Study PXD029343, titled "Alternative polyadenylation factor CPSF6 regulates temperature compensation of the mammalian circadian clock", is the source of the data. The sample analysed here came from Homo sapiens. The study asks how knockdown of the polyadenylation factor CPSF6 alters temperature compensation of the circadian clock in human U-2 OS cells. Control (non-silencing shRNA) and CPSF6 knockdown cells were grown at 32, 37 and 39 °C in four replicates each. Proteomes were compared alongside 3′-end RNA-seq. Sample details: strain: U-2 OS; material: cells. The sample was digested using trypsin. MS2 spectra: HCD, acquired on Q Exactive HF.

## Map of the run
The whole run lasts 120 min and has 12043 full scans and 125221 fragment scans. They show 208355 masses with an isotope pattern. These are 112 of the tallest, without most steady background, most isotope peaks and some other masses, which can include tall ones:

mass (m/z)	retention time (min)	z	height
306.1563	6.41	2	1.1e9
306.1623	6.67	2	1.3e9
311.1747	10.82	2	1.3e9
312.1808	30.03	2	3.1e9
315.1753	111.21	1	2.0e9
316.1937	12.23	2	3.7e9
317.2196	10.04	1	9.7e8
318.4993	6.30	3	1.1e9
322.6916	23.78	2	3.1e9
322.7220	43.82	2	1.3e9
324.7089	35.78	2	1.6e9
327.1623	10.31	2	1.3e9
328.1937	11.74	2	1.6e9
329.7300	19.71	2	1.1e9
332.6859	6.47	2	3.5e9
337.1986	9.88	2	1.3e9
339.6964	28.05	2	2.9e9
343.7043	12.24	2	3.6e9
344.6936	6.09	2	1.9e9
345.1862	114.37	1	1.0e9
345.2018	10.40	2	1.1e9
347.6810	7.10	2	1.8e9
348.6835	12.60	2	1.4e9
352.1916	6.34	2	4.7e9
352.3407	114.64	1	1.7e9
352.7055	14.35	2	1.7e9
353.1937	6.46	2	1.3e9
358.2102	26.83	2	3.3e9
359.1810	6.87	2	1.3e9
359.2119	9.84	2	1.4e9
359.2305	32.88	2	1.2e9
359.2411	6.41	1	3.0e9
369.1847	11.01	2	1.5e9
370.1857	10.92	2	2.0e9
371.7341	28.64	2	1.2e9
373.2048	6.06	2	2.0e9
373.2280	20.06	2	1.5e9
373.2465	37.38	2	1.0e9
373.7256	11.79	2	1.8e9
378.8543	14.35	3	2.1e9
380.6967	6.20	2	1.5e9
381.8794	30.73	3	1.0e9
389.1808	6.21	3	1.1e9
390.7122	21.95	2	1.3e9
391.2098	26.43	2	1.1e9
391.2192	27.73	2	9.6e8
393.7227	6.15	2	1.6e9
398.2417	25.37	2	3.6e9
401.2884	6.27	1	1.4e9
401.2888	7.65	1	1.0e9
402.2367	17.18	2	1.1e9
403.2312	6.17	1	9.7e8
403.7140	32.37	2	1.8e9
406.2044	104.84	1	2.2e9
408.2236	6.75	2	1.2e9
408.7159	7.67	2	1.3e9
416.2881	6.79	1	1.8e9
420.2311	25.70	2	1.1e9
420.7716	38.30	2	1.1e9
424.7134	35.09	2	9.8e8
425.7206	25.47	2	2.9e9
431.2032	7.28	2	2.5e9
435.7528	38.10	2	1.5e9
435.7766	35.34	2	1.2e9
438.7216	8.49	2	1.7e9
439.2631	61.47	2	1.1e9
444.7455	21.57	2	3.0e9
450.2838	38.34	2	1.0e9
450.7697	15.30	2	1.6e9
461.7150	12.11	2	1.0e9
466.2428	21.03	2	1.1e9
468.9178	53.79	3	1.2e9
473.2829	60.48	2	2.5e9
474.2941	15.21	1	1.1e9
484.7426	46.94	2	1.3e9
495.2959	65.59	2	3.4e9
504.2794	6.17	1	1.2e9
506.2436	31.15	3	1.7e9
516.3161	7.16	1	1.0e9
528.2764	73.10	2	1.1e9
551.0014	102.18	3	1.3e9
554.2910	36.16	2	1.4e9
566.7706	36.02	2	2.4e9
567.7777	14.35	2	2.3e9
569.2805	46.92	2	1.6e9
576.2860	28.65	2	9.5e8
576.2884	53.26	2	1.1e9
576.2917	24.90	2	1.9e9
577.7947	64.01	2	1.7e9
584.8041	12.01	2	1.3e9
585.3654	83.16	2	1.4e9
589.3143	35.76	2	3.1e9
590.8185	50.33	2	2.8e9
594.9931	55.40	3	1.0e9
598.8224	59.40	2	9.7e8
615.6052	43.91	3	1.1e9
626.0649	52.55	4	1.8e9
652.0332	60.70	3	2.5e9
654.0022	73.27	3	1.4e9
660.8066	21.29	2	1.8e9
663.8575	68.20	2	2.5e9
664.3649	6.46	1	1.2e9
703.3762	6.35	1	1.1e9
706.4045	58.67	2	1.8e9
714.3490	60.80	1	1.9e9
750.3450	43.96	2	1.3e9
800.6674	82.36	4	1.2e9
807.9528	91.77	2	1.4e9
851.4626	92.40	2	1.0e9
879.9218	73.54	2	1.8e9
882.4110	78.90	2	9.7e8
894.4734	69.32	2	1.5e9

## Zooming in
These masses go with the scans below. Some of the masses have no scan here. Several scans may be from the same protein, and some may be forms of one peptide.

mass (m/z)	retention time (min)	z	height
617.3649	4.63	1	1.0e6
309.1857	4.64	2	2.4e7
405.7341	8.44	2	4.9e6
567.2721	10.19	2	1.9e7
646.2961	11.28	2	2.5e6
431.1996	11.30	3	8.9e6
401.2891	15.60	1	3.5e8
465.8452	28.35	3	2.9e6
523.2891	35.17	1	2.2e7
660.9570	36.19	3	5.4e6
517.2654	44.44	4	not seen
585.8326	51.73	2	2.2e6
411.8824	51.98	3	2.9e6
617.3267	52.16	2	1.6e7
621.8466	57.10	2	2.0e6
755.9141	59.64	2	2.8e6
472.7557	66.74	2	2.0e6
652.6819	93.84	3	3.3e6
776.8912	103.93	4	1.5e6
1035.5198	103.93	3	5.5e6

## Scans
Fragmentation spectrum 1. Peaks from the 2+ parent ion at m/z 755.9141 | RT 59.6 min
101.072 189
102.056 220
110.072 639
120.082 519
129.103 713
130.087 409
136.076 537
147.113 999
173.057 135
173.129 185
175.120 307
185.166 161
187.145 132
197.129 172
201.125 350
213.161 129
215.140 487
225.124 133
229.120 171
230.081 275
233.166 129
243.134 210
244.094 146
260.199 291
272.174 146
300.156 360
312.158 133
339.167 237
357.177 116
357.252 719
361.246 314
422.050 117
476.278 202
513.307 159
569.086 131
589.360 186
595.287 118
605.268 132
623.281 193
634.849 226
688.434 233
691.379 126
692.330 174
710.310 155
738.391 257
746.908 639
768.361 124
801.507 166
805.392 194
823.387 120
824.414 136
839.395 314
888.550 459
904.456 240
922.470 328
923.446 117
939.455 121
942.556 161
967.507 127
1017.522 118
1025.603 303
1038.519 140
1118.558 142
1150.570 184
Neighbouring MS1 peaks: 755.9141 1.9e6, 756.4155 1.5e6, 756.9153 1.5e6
Likeliest peptide: ELNEHSLVIDTLK (very high, 99%)
Protein: Prefoldin subunit 2 (PFDN2, Q9UHV9)
Peak identities:
101.072 189 unknown
102.056 220 a1
110.072 639 immonium H
120.082 519 unknown
129.103 713 y1-18
130.087 409 y1-17
136.076 537 unknown
147.113 999 y1
173.057 135 unknown
173.129 185 int(SL-28)
175.120 307 unknown
185.166 161 int(LV-28)
187.145 132 unknown
197.129 172 unknown
201.125 350 int(SL)
213.161 129 int(LV)
215.140 487 a2
225.124 133 b2-18
229.120 171 int(ID)
230.081 275 unknown
233.166 129 unknown
243.134 210 b2
244.094 146 int(NE)
260.199 291 y2
272.174 146 unknown
300.156 360 unknown
312.158 133 unknown
339.167 237 b3-18
357.177 116 b3
357.252 719 unknown
361.246 314 y3
422.050 117 unknown
476.278 202 y4
513.307 159 y9^2
569.086 131 unknown
589.360 186 y5
595.287 118 a5
605.268 132 b5-18
623.281 193 b5
634.849 226 y11^2
688.434 233 y6
691.379 126 y12^2
692.330 174 unknown
710.310 155 b6
738.391 257 unknown
746.908 639 prec-18^2
768.361 124 unknown
801.507 166 y7
805.392 194 b7-18
823.387 120 b7
824.414 136 unknown
839.395 314 unknown
888.550 459 y8
904.456 240 b8-18
922.470 328 b8
923.446 117 unknown
939.455 121 unknown
942.556 161 unknown
967.507 127 unknown
1017.522 118 b9-18
1025.603 303 y9
1038.519 140 unknown
1118.558 142 unknown
1150.570 184 b10

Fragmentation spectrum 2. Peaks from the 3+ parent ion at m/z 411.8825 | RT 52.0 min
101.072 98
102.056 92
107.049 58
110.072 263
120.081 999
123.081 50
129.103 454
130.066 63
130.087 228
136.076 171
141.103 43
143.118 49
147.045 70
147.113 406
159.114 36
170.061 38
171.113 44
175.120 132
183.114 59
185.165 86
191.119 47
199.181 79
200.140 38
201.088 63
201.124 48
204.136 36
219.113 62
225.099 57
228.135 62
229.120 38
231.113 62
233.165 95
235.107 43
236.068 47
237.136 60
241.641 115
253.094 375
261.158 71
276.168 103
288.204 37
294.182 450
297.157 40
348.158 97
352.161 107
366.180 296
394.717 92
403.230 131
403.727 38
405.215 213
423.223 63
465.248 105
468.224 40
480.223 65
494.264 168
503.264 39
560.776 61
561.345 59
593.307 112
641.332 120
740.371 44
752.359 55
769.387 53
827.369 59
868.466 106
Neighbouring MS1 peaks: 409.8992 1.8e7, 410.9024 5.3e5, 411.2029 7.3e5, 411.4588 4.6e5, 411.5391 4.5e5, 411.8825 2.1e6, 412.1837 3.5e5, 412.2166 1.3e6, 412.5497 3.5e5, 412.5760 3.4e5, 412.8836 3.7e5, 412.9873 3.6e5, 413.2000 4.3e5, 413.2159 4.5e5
Likeliest peptide: LDHVQFAEFK (very high, 99%)
Protein: Lysine-specific demethylase RSBN1L (RSBN1L, Q6PCB5)
Peak identities:
101.072 98 immonium Q
102.056 92 immonium E
107.049 58 unknown
110.072 263 immonium H
120.081 999 immonium F
123.081 50 unknown
129.103 454 y1-18
130.066 63 unknown
130.087 228 y1-17
136.076 171 unknown
141.103 43 unknown
143.118 49 unknown
147.045 70 unknown
147.113 406 y1
159.114 36 unknown
170.061 38 unknown
171.113 44 unknown
175.120 132 unknown
183.114 59 unknown
185.165 86 unknown
191.119 47 int(FA-28)
199.181 79 unknown
200.140 38 int(VQ-28)
201.088 63 int(AE)
201.124 48 a2
204.136 36 unknown
219.113 62 int(FA)
225.099 57 int(DH-28)
228.135 62 int(VQ)
229.120 38 b2
231.113 62 unknown
233.165 95 unknown
235.107 43 unknown
236.068 47 unknown
237.136 60 int(HV)
241.641 115 unknown
253.094 375 int(DH)
261.158 71 unknown
276.168 103 unknown
288.204 37 unknown
294.182 450 y2
297.157 40 b5^2
348.158 97 int(FAE)
352.161 107 int(DHV)
366.180 296 b3
394.717 92 unknown
403.230 131 unknown
403.727 38 unknown
405.215 213 y3-18
423.223 63 y3
465.248 105 b4
468.224 40 unknown
480.223 65 int(DHVQ)
494.264 168 y4
503.264 39 y8^2
560.776 61 y9^2
561.345 59 unknown
593.307 112 b5
641.332 120 y5
740.371 44 b6
752.359 55 y6-17
769.387 53 y6
827.369 59 unknown
868.466 106 y7

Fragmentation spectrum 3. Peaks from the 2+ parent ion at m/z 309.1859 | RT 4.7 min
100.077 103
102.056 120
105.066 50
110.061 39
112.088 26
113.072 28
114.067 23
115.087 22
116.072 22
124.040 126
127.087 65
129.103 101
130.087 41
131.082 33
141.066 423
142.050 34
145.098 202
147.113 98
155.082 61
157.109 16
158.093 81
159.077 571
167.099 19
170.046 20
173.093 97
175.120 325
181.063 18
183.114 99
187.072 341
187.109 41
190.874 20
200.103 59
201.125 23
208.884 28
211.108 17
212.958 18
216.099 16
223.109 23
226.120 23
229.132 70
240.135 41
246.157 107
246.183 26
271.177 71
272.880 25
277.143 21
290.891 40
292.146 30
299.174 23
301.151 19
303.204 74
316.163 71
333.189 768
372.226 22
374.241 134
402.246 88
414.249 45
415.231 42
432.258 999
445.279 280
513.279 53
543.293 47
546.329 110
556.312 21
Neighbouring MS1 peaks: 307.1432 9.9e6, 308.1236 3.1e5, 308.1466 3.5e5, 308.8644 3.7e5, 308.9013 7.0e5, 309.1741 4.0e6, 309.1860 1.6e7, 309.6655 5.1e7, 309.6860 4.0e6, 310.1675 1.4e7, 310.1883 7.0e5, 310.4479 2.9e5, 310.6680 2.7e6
Likeliest peptide: ATAAGVK (very high, 99%)
Protein: Proteasome subunit alpha type-6 (PSMA6, P60900)
Peak identities:
100.077 103 unknown
102.056 120 unknown
105.066 50 unknown
110.061 39 unknown
112.088 26 unknown
113.072 28 unknown
114.067 23 unknown
115.087 22 unknown
116.072 22 unknown
124.040 126 unknown
127.087 65 unknown
129.103 101 y1-18
130.087 41 y1-17
131.082 33 unknown
141.066 423 unknown
142.050 34 unknown
145.098 202 a2
147.113 98 y1
155.082 61 b2-18
157.109 16 unknown
158.093 81 unknown
159.077 571 unknown
167.099 19 unknown
170.046 20 unknown
173.093 97 b2
175.120 325 unknown
181.063 18 unknown
183.114 99 unknown
187.072 341 unknown
187.109 41 unknown
190.874 20 unknown
200.103 59 unknown
201.125 23 unknown
208.884 28 unknown
211.108 17 unknown
212.958 18 unknown
216.099 16 unknown
223.109 23 unknown
226.120 23 b3-18
229.132 70 unknown
240.135 41 unknown
246.157 107 unknown
246.183 26 y2
271.177 71 unknown
272.880 25 unknown
277.143 21 unknown
290.891 40 unknown
292.146 30 unknown
299.174 23 unknown
301.151 19 unknown
303.204 74 y3
316.163 71 unknown
333.189 768 unknown
372.226 22 unknown
374.241 134 y4
402.246 88 unknown
414.249 45 unknown
415.231 42 unknown
432.258 999 unknown
445.279 280 y5
513.279 53 unknown
543.293 47 unknown
546.329 110 y6
556.312 21 unknown

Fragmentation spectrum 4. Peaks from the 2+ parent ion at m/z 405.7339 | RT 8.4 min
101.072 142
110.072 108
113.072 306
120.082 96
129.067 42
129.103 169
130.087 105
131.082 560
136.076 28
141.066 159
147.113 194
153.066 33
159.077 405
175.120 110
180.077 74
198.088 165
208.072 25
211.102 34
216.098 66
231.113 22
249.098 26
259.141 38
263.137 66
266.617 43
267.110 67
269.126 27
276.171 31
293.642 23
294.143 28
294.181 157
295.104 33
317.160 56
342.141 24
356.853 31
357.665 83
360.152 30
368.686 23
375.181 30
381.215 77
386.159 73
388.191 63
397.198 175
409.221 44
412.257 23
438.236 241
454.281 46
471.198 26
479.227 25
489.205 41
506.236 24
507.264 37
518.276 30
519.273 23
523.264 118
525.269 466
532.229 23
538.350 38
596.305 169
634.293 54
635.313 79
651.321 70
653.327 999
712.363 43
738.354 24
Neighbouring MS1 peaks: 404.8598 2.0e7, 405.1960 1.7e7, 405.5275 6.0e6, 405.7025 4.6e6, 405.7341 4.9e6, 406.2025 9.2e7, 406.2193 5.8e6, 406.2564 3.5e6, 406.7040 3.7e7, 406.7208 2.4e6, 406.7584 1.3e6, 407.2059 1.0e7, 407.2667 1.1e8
Likeliest peptide: GSQHLIR (high, 85%)
Protein: DNA replication complex GINS protein SLD5 (GINS4, Q9BRT9)
Peak identities:
101.072 142 immonium Q
110.072 108 immonium H
113.072 306 unknown
120.082 96 unknown
129.067 42 unknown
129.103 169 unknown
130.087 105 unknown
131.082 560 unknown
136.076 28 unknown
141.066 159 unknown
147.113 194 unknown
153.066 33 unknown
159.077 405 unknown
175.120 110 y1
180.077 74 unknown
198.088 165 unknown
208.072 25 unknown
211.102 34 unknown
216.098 66 unknown
231.113 22 unknown
249.098 26 unknown
259.141 38 unknown
263.137 66 unknown
266.617 43 unknown
267.110 67 unknown
269.126 27 unknown
276.171 31 unknown
293.642 23 unknown
294.143 28 unknown
294.181 157 unknown
295.104 33 unknown
317.160 56 unknown
342.141 24 unknown
356.853 31 unknown
357.665 83 unknown
360.152 30 unknown
368.686 23 unknown
375.181 30 unknown
381.215 77 unknown
386.159 73 unknown
388.191 63 unknown
397.198 175 unknown
409.221 44 unknown
412.257 23 unknown
438.236 241 unknown
454.281 46 unknown
471.198 26 unknown
479.227 25 unknown
489.205 41 unknown
506.236 24 b5-17
507.264 37 unknown
518.276 30 unknown
519.273 23 unknown
523.264 118 b5
525.269 466 unknown
532.229 23 unknown
538.350 38 y4
596.305 169 unknown
634.293 54 unknown
635.313 79 unknown
651.321 70 unknown
653.327 999 unknown
712.363 43 unknown
738.354 24 unknown

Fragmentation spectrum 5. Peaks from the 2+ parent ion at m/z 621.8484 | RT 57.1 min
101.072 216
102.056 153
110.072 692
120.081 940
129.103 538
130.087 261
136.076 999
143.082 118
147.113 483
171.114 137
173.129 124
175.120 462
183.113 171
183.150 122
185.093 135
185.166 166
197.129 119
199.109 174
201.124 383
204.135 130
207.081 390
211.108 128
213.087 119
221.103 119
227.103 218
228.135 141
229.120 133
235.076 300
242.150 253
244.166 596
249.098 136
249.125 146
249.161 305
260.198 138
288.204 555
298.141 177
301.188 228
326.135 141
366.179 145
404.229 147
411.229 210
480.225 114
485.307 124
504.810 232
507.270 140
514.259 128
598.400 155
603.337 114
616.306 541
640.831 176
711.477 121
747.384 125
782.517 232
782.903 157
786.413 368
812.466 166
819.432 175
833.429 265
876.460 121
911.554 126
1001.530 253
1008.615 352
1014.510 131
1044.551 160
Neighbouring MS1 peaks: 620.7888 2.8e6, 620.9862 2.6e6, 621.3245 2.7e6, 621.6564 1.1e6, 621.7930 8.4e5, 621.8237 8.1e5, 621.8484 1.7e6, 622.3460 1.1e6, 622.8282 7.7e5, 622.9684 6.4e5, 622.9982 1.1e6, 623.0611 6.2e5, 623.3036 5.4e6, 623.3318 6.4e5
Likeliest peptide: M[+15.9949]SPEALILQPK (very high, 99%)
Protein: TBC1 domain family member 22A (TBC1D22A, Q8WUA7)
Peak identities:
101.072 216 immonium Q
102.056 153 immonium E
110.072 692 unknown
120.081 940 unknown
129.103 538 y1-18
130.087 261 y1-17
136.076 999 unknown
143.082 118 unknown
147.113 483 y1
171.114 137 unknown
173.129 124 unknown
175.120 462 unknown
183.113 171 unknown
183.150 122 unknown
185.093 135 unknown
185.166 166 unknown
197.129 119 unknown
199.109 174 unknown
201.124 383 unknown
204.135 130 unknown
207.081 390 a2
211.108 128 unknown
213.087 119 unknown
221.103 119 unknown
227.103 218 unknown
228.135 141 unknown
229.120 133 unknown
235.076 300 b2
242.150 253 unknown
244.166 596 y2
249.098 136 unknown
249.125 146 unknown
249.161 305 unknown
260.198 138 unknown
288.204 555 unknown
298.141 177 int(PEA)
301.188 228 unknown
326.135 141 unknown
366.179 145 unknown
404.229 147 unknown
411.229 210 int(PEAL)
480.225 114 unknown
485.307 124 y4
504.810 232 y9^2
507.270 140 unknown
514.259 128 unknown
598.400 155 y5
603.337 114 unknown
616.306 541 unknown
640.831 176 unknown
711.477 121 y6
747.384 125 unknown
782.517 232 y7
782.903 157 unknown
786.413 368 unknown
812.466 166 unknown
819.432 175 unknown
833.429 265 unknown
876.460 121 unknown
911.554 126 y8
1001.530 253 unknown
1008.615 352 y9
1014.510 131 unknown
1044.551 160 unknown

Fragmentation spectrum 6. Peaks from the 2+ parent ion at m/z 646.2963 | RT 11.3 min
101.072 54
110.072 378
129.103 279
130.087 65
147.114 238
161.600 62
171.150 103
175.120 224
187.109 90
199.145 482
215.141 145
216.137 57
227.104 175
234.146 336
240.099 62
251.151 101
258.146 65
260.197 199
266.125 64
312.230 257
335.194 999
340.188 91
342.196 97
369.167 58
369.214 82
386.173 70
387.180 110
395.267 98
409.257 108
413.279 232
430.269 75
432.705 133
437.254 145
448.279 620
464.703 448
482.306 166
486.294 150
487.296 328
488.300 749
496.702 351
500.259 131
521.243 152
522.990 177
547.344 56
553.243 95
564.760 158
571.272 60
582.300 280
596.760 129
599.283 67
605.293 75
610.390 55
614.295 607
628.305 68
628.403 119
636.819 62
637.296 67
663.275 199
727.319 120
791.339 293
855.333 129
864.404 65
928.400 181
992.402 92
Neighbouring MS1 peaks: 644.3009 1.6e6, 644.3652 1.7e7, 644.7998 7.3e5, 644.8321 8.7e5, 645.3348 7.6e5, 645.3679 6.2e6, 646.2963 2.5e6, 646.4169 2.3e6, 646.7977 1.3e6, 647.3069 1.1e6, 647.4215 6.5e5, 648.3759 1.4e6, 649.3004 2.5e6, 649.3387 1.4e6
Likeliest peptide: VSIHQM[+15.9949]EM[+15.9949]ER (high, 90%)
Protein: DNA replication complex GINS protein SLD5 (GINS4, Q9BRT9)
Peak identities:
101.072 54 immonium Q
110.072 378 immonium H
129.103 279 unknown
130.087 65 unknown
147.114 238 unknown
161.600 62 unknown
171.150 103 unknown
175.120 224 y1
187.109 90 b2
199.145 482 unknown
215.141 145 unknown
216.137 57 unknown
227.104 175 unknown
234.146 336 unknown
240.099 62 unknown
251.151 101 unknown
258.146 65 unknown
260.197 199 unknown
266.125 64 unknown
312.230 257 unknown
335.194 999 unknown
340.188 91 unknown
342.196 97 unknown
369.167 58 unknown
369.214 82 unknown
386.173 70 unknown
387.180 110 unknown
395.267 98 unknown
409.257 108 a4
413.279 232 unknown
430.269 75 unknown
432.705 133 unknown
437.254 145 b4
448.279 620 unknown
464.703 448 y7-64^2
482.306 166 unknown
486.294 150 unknown
487.296 328 unknown
488.300 749 unknown
496.702 351 y7^2
500.259 131 unknown
521.243 152 y8-64^2
522.990 177 unknown
547.344 56 unknown
553.243 95 y8^2
564.760 158 y9-64^2
571.272 60 unknown
582.300 280 unknown
596.760 129 y9^2
599.283 67 unknown
605.293 75 unknown
610.390 55 unknown
614.295 607 prec-64^2
628.305 68 unknown
628.403 119 unknown
636.819 62 unknown
637.296 67 prec-18^2
663.275 199 y5-64
727.319 120 unknown
791.339 293 y6-64
855.333 129 y6
864.404 65 unknown
928.400 181 y7-64
992.402 92 y7

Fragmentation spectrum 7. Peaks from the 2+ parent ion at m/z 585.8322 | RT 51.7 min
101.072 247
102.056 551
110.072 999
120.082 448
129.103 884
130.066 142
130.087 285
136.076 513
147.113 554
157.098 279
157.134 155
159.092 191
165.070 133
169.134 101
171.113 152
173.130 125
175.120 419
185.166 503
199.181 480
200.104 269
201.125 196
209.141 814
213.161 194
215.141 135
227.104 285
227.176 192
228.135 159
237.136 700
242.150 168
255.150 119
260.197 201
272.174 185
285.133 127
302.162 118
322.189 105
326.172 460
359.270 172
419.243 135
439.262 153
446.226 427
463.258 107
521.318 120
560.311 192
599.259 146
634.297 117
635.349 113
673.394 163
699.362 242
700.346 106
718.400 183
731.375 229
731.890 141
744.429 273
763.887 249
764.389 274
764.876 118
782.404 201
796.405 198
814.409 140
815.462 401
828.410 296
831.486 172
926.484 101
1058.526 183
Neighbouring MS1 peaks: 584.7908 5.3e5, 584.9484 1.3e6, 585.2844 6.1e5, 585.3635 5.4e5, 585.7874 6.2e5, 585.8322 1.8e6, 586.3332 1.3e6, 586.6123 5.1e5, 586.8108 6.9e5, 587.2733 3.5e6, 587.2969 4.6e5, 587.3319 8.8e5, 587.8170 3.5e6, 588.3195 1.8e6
Likeliest peptide: GVAQAALGNLEK (very high, 98%)
Protein: FK506-binding protein-like (FKBPL, Q9UIM3)
Peak identities:
101.072 247 immonium Q
102.056 551 immonium E
110.072 999 unknown
120.082 448 unknown
129.103 884 a2
130.066 142 unknown
130.087 285 y1-17
136.076 513 unknown
147.113 554 y1
157.098 279 b2
157.134 155 unknown
159.092 191 unknown
165.070 133 unknown
169.134 101 unknown
171.113 152 unknown
173.130 125 unknown
175.120 419 unknown
185.166 503 unknown
199.181 480 unknown
200.104 269 unknown
201.125 196 unknown
209.141 814 unknown
213.161 194 unknown
215.141 135 unknown
227.104 285 unknown
227.176 192 unknown
228.135 159 b3
237.136 700 unknown
242.150 168 int(ALG)
255.150 119 unknown
260.197 201 unknown
272.174 185 unknown
285.133 127 unknown
302.162 118 unknown
322.189 105 unknown
326.172 460 unknown
359.270 172 unknown
419.243 135 unknown
439.262 153 unknown
446.226 427 unknown
463.258 107 y9-18^2
521.318 120 unknown
560.311 192 y5
599.259 146 unknown
634.297 117 unknown
635.349 113 unknown
673.394 163 y6
699.362 242 unknown
700.346 106 unknown
718.400 183 unknown
731.375 229 unknown
731.890 141 unknown
744.429 273 y7
763.887 249 unknown
764.389 274 unknown
764.876 118 unknown
782.404 201 unknown
796.405 198 unknown
814.409 140 unknown
815.462 401 y8
828.410 296 unknown
831.486 172 unknown
926.484 101 y9-17
1058.526 183 unknown

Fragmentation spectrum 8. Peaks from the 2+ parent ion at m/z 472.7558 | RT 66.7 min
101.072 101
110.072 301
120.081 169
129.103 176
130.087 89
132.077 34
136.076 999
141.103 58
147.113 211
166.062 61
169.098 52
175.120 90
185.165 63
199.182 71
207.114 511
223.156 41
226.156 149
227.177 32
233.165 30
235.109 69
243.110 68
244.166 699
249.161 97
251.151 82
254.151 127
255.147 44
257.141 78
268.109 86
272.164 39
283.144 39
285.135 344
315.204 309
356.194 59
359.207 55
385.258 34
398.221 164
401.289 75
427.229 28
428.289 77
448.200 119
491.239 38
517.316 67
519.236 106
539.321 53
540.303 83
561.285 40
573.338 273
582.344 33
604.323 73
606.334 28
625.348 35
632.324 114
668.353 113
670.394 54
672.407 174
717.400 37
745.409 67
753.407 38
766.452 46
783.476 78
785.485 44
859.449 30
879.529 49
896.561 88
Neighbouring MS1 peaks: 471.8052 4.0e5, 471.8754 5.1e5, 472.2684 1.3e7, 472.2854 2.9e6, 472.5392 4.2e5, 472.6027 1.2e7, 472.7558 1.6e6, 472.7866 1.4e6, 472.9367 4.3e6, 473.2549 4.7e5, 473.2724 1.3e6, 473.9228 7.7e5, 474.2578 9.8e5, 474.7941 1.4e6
Likeliest peptide: YLQFAFR (high, 90%)
Protein: TBC1 domain family member 22A (TBC1D22A, Q8WUA7) (or a close relative)
Peak identities:
101.072 101 immonium Q
110.072 301 unknown
120.081 169 immonium F
129.103 176 unknown
130.087 89 unknown
132.077 34 unknown
136.076 999 immonium Y
141.103 58 unknown
147.113 211 unknown
166.062 61 unknown
169.098 52 unknown
175.120 90 y1
185.165 63 unknown
199.182 71 unknown
207.114 511 unknown
223.156 41 unknown
226.156 149 unknown
227.177 32 unknown
233.165 30 unknown
235.109 69 unknown
243.110 68 unknown
244.166 699 unknown
249.161 97 a2
251.151 82 unknown
254.151 127 unknown
255.147 44 unknown
257.141 78 unknown
268.109 86 unknown
272.164 39 unknown
283.144 39 unknown
285.135 344 unknown
315.204 309 unknown
356.194 59 unknown
359.207 55 unknown
385.258 34 unknown
398.221 164 unknown
401.289 75 unknown
427.229 28 unknown
428.289 77 unknown
448.200 119 unknown
491.239 38 unknown
517.316 67 unknown
519.236 106 unknown
539.321 53 unknown
540.303 83 y4
561.285 40 unknown
573.338 273 unknown
582.344 33 unknown
604.323 73 unknown
606.334 28 unknown
625.348 35 unknown
632.324 114 unknown
668.353 113 y5
670.394 54 unknown
672.407 174 unknown
717.400 37 unknown
745.409 67 unknown
753.407 38 unknown
766.452 46 unknown
783.476 78 unknown
785.485 44 unknown
859.449 30 unknown
879.529 49 unknown
896.561 88 unknown
Probable co-eluting peptide: AYFHLLNQIAPK, 3+, precursor 472.27. Ions: y1 147.113, b2 235.109, y2 244.166, y3 315.204, y4 428.289, b4 519.236, b6 745.409, y7 783.476, b7 859.449, y8 896.561

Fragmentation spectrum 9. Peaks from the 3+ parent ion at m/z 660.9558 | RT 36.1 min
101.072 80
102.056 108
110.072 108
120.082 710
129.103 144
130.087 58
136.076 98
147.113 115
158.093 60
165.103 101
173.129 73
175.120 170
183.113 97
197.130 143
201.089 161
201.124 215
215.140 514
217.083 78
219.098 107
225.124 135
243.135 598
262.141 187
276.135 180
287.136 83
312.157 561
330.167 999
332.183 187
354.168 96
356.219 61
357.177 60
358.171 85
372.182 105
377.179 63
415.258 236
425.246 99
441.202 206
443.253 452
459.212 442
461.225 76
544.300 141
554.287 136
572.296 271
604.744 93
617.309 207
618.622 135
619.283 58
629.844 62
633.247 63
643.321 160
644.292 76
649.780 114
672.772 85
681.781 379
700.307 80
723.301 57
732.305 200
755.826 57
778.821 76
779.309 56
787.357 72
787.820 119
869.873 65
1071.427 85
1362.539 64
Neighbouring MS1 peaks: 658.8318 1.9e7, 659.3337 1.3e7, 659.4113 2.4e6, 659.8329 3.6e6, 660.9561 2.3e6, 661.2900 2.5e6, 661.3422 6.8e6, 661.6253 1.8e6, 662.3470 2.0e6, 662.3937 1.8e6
Likeliest peptide: ELFQTPGHTEESM[+15.9949]TDDK (very high, 99%)
Protein: Proliferation marker protein Ki-67 (MKI67, P46013)
Peak identities:
101.072 80 immonium Q
102.056 108 a1
110.072 108 immonium H
120.082 710 immonium F
129.103 144 y1-18
130.087 58 y1-17
136.076 98 unknown
147.113 115 y1
158.093 60 unknown
165.103 101 unknown
173.129 73 unknown
175.120 170 unknown
183.113 97 unknown
197.130 143 unknown
201.089 161 unknown
201.124 215 unknown
215.140 514 a2
217.083 78 unknown
219.098 107 unknown
225.124 135 b2-18
243.135 598 b2
262.141 187 y2
276.135 180 unknown
287.136 83 unknown
312.157 561 unknown
330.167 999 unknown
332.183 187 unknown
354.168 96 unknown
356.219 61 unknown
357.177 60 unknown
358.171 85 unknown
372.182 105 unknown
377.179 63 unknown
415.258 236 unknown
425.246 99 unknown
441.202 206 unknown
443.253 452 unknown
459.212 442 unknown
461.225 76 unknown
544.300 141 unknown
554.287 136 unknown
572.296 271 unknown
604.744 93 y10^2
617.309 207 unknown
618.622 135 unknown
619.283 58 unknown
629.844 62 unknown
633.247 63 unknown
643.321 160 unknown
644.292 76 unknown
649.780 114 y12-64^2
672.772 85 y12-18^2
681.781 379 y12^2
700.307 80 y13-64^2
723.301 57 y13-18^2
732.305 200 y13^2
755.826 57 unknown
778.821 76 unknown
779.309 56 unknown
787.357 72 unknown
787.820 119 y14-17^2
869.873 65 y15^2
1071.427 85 y9
1362.539 64 unknown

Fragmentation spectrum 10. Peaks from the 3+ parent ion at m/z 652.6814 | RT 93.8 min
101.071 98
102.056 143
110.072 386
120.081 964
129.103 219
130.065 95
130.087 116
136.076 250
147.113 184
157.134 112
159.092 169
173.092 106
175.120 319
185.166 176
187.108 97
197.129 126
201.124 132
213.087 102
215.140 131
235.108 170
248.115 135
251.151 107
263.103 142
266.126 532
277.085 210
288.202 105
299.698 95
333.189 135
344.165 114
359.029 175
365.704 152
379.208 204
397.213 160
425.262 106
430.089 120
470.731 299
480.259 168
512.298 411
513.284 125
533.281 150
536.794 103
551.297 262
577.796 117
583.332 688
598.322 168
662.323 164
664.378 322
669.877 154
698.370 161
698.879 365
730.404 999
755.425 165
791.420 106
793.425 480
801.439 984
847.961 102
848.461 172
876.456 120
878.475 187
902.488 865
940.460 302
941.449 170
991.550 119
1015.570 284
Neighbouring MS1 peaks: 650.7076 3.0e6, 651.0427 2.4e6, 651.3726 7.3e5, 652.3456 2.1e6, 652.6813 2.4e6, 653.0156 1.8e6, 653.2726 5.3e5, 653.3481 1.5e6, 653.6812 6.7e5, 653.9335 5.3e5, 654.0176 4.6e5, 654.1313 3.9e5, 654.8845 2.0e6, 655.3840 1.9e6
Likeliest peptide: not identified

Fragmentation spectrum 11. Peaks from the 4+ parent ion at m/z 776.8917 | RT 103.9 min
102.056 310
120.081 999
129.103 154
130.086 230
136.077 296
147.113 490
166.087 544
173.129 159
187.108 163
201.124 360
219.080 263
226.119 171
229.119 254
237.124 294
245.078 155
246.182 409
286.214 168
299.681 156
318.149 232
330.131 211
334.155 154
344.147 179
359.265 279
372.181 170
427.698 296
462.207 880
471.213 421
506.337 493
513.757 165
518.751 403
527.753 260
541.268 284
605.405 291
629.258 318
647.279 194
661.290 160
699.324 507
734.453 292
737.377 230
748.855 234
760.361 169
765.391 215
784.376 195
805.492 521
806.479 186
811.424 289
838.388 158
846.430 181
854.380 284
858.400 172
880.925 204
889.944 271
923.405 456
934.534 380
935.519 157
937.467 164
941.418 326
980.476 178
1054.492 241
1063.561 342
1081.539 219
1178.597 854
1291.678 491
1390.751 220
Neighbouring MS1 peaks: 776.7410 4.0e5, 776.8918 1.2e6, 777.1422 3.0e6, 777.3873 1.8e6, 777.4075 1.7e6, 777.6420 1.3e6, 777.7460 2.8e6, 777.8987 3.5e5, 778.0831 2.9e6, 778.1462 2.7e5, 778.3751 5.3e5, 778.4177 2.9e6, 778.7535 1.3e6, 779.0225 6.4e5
Likeliest peptide: VM[+15.9949]AHSSPQSILDDVAM[+15.9949]VLDEEAEVFIVK (very high, 99%)
Protein: RNA-binding protein 25 (RBM25, P49756)
Peak identities:
102.056 310 immonium E
120.081 999 immonium F
129.103 154 y1-18
130.086 230 y1-17
136.077 296 unknown
147.113 490 y1
166.087 544 unknown
173.129 159 int(SI-28)
187.108 163 unknown
201.124 360 int(SI)
219.080 263 int(M[+15.9949]A)
226.119 171 int(PQ)
229.119 254 int(LD)
237.124 294 unknown
245.078 155 int(DE)
246.182 409 y2
286.214 168 unknown
299.681 156 unknown
318.149 232 b3
330.131 211 int(DDV)
334.155 154 unknown
344.147 179 int(LDD)
359.265 279 y3
372.181 170 unknown
427.698 296 b8^2
462.207 880 b9-18^2
471.213 421 b9^2
506.337 493 y4
513.757 165 unknown
518.751 403 b10-18^2
527.753 260 b10^2
541.268 284 unknown
605.405 291 y5
629.258 318 unknown
647.279 194 unknown
661.290 160 unknown
699.324 507 b13^2
734.453 292 y6
737.377 230 unknown
748.855 234 b14^2
760.361 169 unknown
765.391 215 unknown
784.376 195 b15^2
805.492 521 y7
806.479 186 unknown
811.424 289 unknown
838.388 158 unknown
846.430 181 unknown
854.380 284 b8
858.400 172 unknown
880.925 204 unknown
889.944 271 unknown
923.405 456 b9-18
934.534 380 y8
935.519 157 unknown
937.467 164 unknown
941.418 326 b9
980.476 178 unknown
1054.492 241 b10
1063.561 342 y9
1081.539 219 unknown
1178.597 854 y10
1291.678 491 y11
1390.751 220 y12

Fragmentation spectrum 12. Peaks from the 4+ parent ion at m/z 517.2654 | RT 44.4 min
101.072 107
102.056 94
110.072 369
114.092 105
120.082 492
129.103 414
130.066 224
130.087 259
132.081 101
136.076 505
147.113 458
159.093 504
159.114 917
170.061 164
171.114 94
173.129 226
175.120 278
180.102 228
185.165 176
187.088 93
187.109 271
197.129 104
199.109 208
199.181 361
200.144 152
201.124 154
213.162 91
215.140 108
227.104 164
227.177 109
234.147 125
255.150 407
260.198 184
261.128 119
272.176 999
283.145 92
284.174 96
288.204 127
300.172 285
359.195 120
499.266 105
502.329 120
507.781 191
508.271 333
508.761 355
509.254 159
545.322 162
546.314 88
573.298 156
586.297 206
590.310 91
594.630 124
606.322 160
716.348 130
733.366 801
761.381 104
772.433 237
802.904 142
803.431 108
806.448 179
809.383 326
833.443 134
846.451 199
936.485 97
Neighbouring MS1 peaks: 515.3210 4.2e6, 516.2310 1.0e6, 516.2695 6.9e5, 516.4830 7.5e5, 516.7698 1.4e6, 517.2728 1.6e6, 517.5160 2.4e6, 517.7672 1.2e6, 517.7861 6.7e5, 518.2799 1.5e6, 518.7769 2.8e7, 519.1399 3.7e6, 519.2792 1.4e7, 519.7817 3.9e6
Likeliest peptide: not identified

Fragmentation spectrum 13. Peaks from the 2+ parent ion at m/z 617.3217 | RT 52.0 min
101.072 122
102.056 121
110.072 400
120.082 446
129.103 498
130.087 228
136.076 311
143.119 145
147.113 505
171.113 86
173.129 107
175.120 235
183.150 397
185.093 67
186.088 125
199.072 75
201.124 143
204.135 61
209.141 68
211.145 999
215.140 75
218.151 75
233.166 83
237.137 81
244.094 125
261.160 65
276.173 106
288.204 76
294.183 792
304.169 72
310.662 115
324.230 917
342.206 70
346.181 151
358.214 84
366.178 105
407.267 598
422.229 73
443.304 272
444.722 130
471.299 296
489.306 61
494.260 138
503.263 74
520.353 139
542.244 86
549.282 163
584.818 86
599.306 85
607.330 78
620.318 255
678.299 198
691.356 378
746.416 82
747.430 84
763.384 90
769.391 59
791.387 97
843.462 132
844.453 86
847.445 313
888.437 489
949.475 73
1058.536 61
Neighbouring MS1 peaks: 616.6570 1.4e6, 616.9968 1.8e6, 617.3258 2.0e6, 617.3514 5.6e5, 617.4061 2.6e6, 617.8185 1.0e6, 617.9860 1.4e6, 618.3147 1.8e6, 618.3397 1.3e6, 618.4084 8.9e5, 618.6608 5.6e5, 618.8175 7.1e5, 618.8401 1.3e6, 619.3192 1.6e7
Same neutral mass as scan 2, in a different charge state and at about the same time. Shared peaks include scan 2's b3, y1, y2, y4, y6 and y8^2.
Likeliest peptide: LDHVQFAEFK (very high, 99%)
Protein: Lysine-specific demethylase RSBN1L (RSBN1L, Q6PCB5)
Peak identities:
101.072 122 immonium Q
102.056 121 immonium E
110.072 400 immonium H
120.082 446 immonium F
129.103 498 y1-18
130.087 228 y1-17
136.076 311 unknown
143.119 145 unknown
147.113 505 y1
171.113 86 unknown
173.129 107 unknown
175.120 235 unknown
183.150 397 unknown
185.093 67 unknown
186.088 125 unknown
199.072 75 unknown
201.124 143 a2
204.135 61 unknown
209.141 68 unknown
211.145 999 unknown
215.140 75 unknown
218.151 75 unknown
233.166 83 unknown
237.137 81 unknown
244.094 125 unknown
261.160 65 unknown
276.173 106 y2-18
288.204 76 unknown
294.183 792 y2
304.169 72 unknown
310.662 115 unknown
324.230 917 unknown
342.206 70 unknown
346.181 151 unknown
358.214 84 unknown
366.178 105 b3
407.267 598 unknown
422.229 73 unknown
443.304 272 unknown
444.722 130 unknown
471.299 296 unknown
489.306 61 unknown
494.260 138 y4
503.263 74 y8^2
520.353 139 unknown
542.244 86 unknown
549.282 163 unknown
584.818 86 unknown
599.306 85 unknown
607.330 78 unknown
620.318 255 unknown
678.299 198 unknown
691.356 378 unknown
746.416 82 unknown
747.430 84 unknown
763.384 90 unknown
769.391 59 y6
791.387 97 unknown
843.462 132 unknown
844.453 86 unknown
847.445 313 unknown
888.437 489 unknown
949.475 73 unknown
1058.536 61 unknown
Probable co-eluting peptide: HVSPAGAAVGIPLSEDEAK, 3+, precursor 616.66. Ions: y2 218.151, b2 237.137, b6 549.282, b7 620.318, y6 678.299, b8 691.356, b10 847.445, y8 888.437, y10 1058.536

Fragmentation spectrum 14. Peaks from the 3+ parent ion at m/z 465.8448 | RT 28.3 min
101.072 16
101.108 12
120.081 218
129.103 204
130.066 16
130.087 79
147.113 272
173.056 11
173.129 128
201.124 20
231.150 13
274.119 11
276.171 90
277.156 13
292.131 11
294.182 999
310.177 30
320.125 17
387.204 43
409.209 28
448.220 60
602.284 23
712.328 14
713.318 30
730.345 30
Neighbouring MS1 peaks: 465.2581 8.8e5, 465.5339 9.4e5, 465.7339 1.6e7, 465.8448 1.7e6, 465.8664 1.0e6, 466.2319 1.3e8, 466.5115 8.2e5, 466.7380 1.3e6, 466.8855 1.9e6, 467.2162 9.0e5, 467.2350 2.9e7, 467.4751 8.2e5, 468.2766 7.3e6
Likeliest peptide: no peptide assigned

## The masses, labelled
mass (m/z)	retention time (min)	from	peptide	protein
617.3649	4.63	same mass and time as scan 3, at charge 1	ATAAGVK	PSMA6
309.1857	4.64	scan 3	ATAAGVK	PSMA6
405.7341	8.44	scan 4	GSQHLIR	GINS4
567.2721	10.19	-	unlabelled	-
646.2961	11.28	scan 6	VSIHQM[+15.9949]EM[+15.9949]ER	GINS4
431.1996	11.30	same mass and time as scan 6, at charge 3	VSIHQM[+15.9949]EM[+15.9949]ER	GINS4
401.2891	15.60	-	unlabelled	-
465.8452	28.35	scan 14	unlabelled	-
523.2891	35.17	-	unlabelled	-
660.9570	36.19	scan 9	ELFQTPGHTEESM[+15.9949]TDDK	MKI67
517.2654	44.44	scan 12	unlabelled	-
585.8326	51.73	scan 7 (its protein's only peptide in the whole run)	GVAQAALGNLEK	FKBPL (rests on one peptide)
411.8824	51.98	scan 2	LDHVQFAEFK	RSBN1L
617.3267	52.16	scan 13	LDHVQFAEFK	RSBN1L
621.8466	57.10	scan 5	M[+15.9949]SPEALILQPK	TBC1D22A
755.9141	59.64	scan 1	ELNEHSLVIDTLK	PFDN2
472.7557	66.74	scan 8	YLQFAFR	TBC1D22A (or a close relative)
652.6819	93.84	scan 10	unlabelled	-
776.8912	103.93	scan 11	VM[+15.9949]AHSSPQSILDDVAM[+15.9949]VLDEEAEVFIVK	RBM25
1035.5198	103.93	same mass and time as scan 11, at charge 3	VM[+15.9949]AHSSPQSILDDVAM[+15.9949]VLDEEAEVFIVK	RBM25

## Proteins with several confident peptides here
- Scans 4 and 6: 2 peptides of DNA replication complex GINS protein SLD5 (GINS4, Q9BRT9). These scans cover residues 75-84 and 201-207 of its 223 residues.
- Scans 5 and 8: 2 peptides of TBC1 domain family member 22A (TBC1D22A, Q8WUA7). These scans cover residues 287-297 and 414-420 of its 517 residues. 1 of the peptides could also come from a close relative.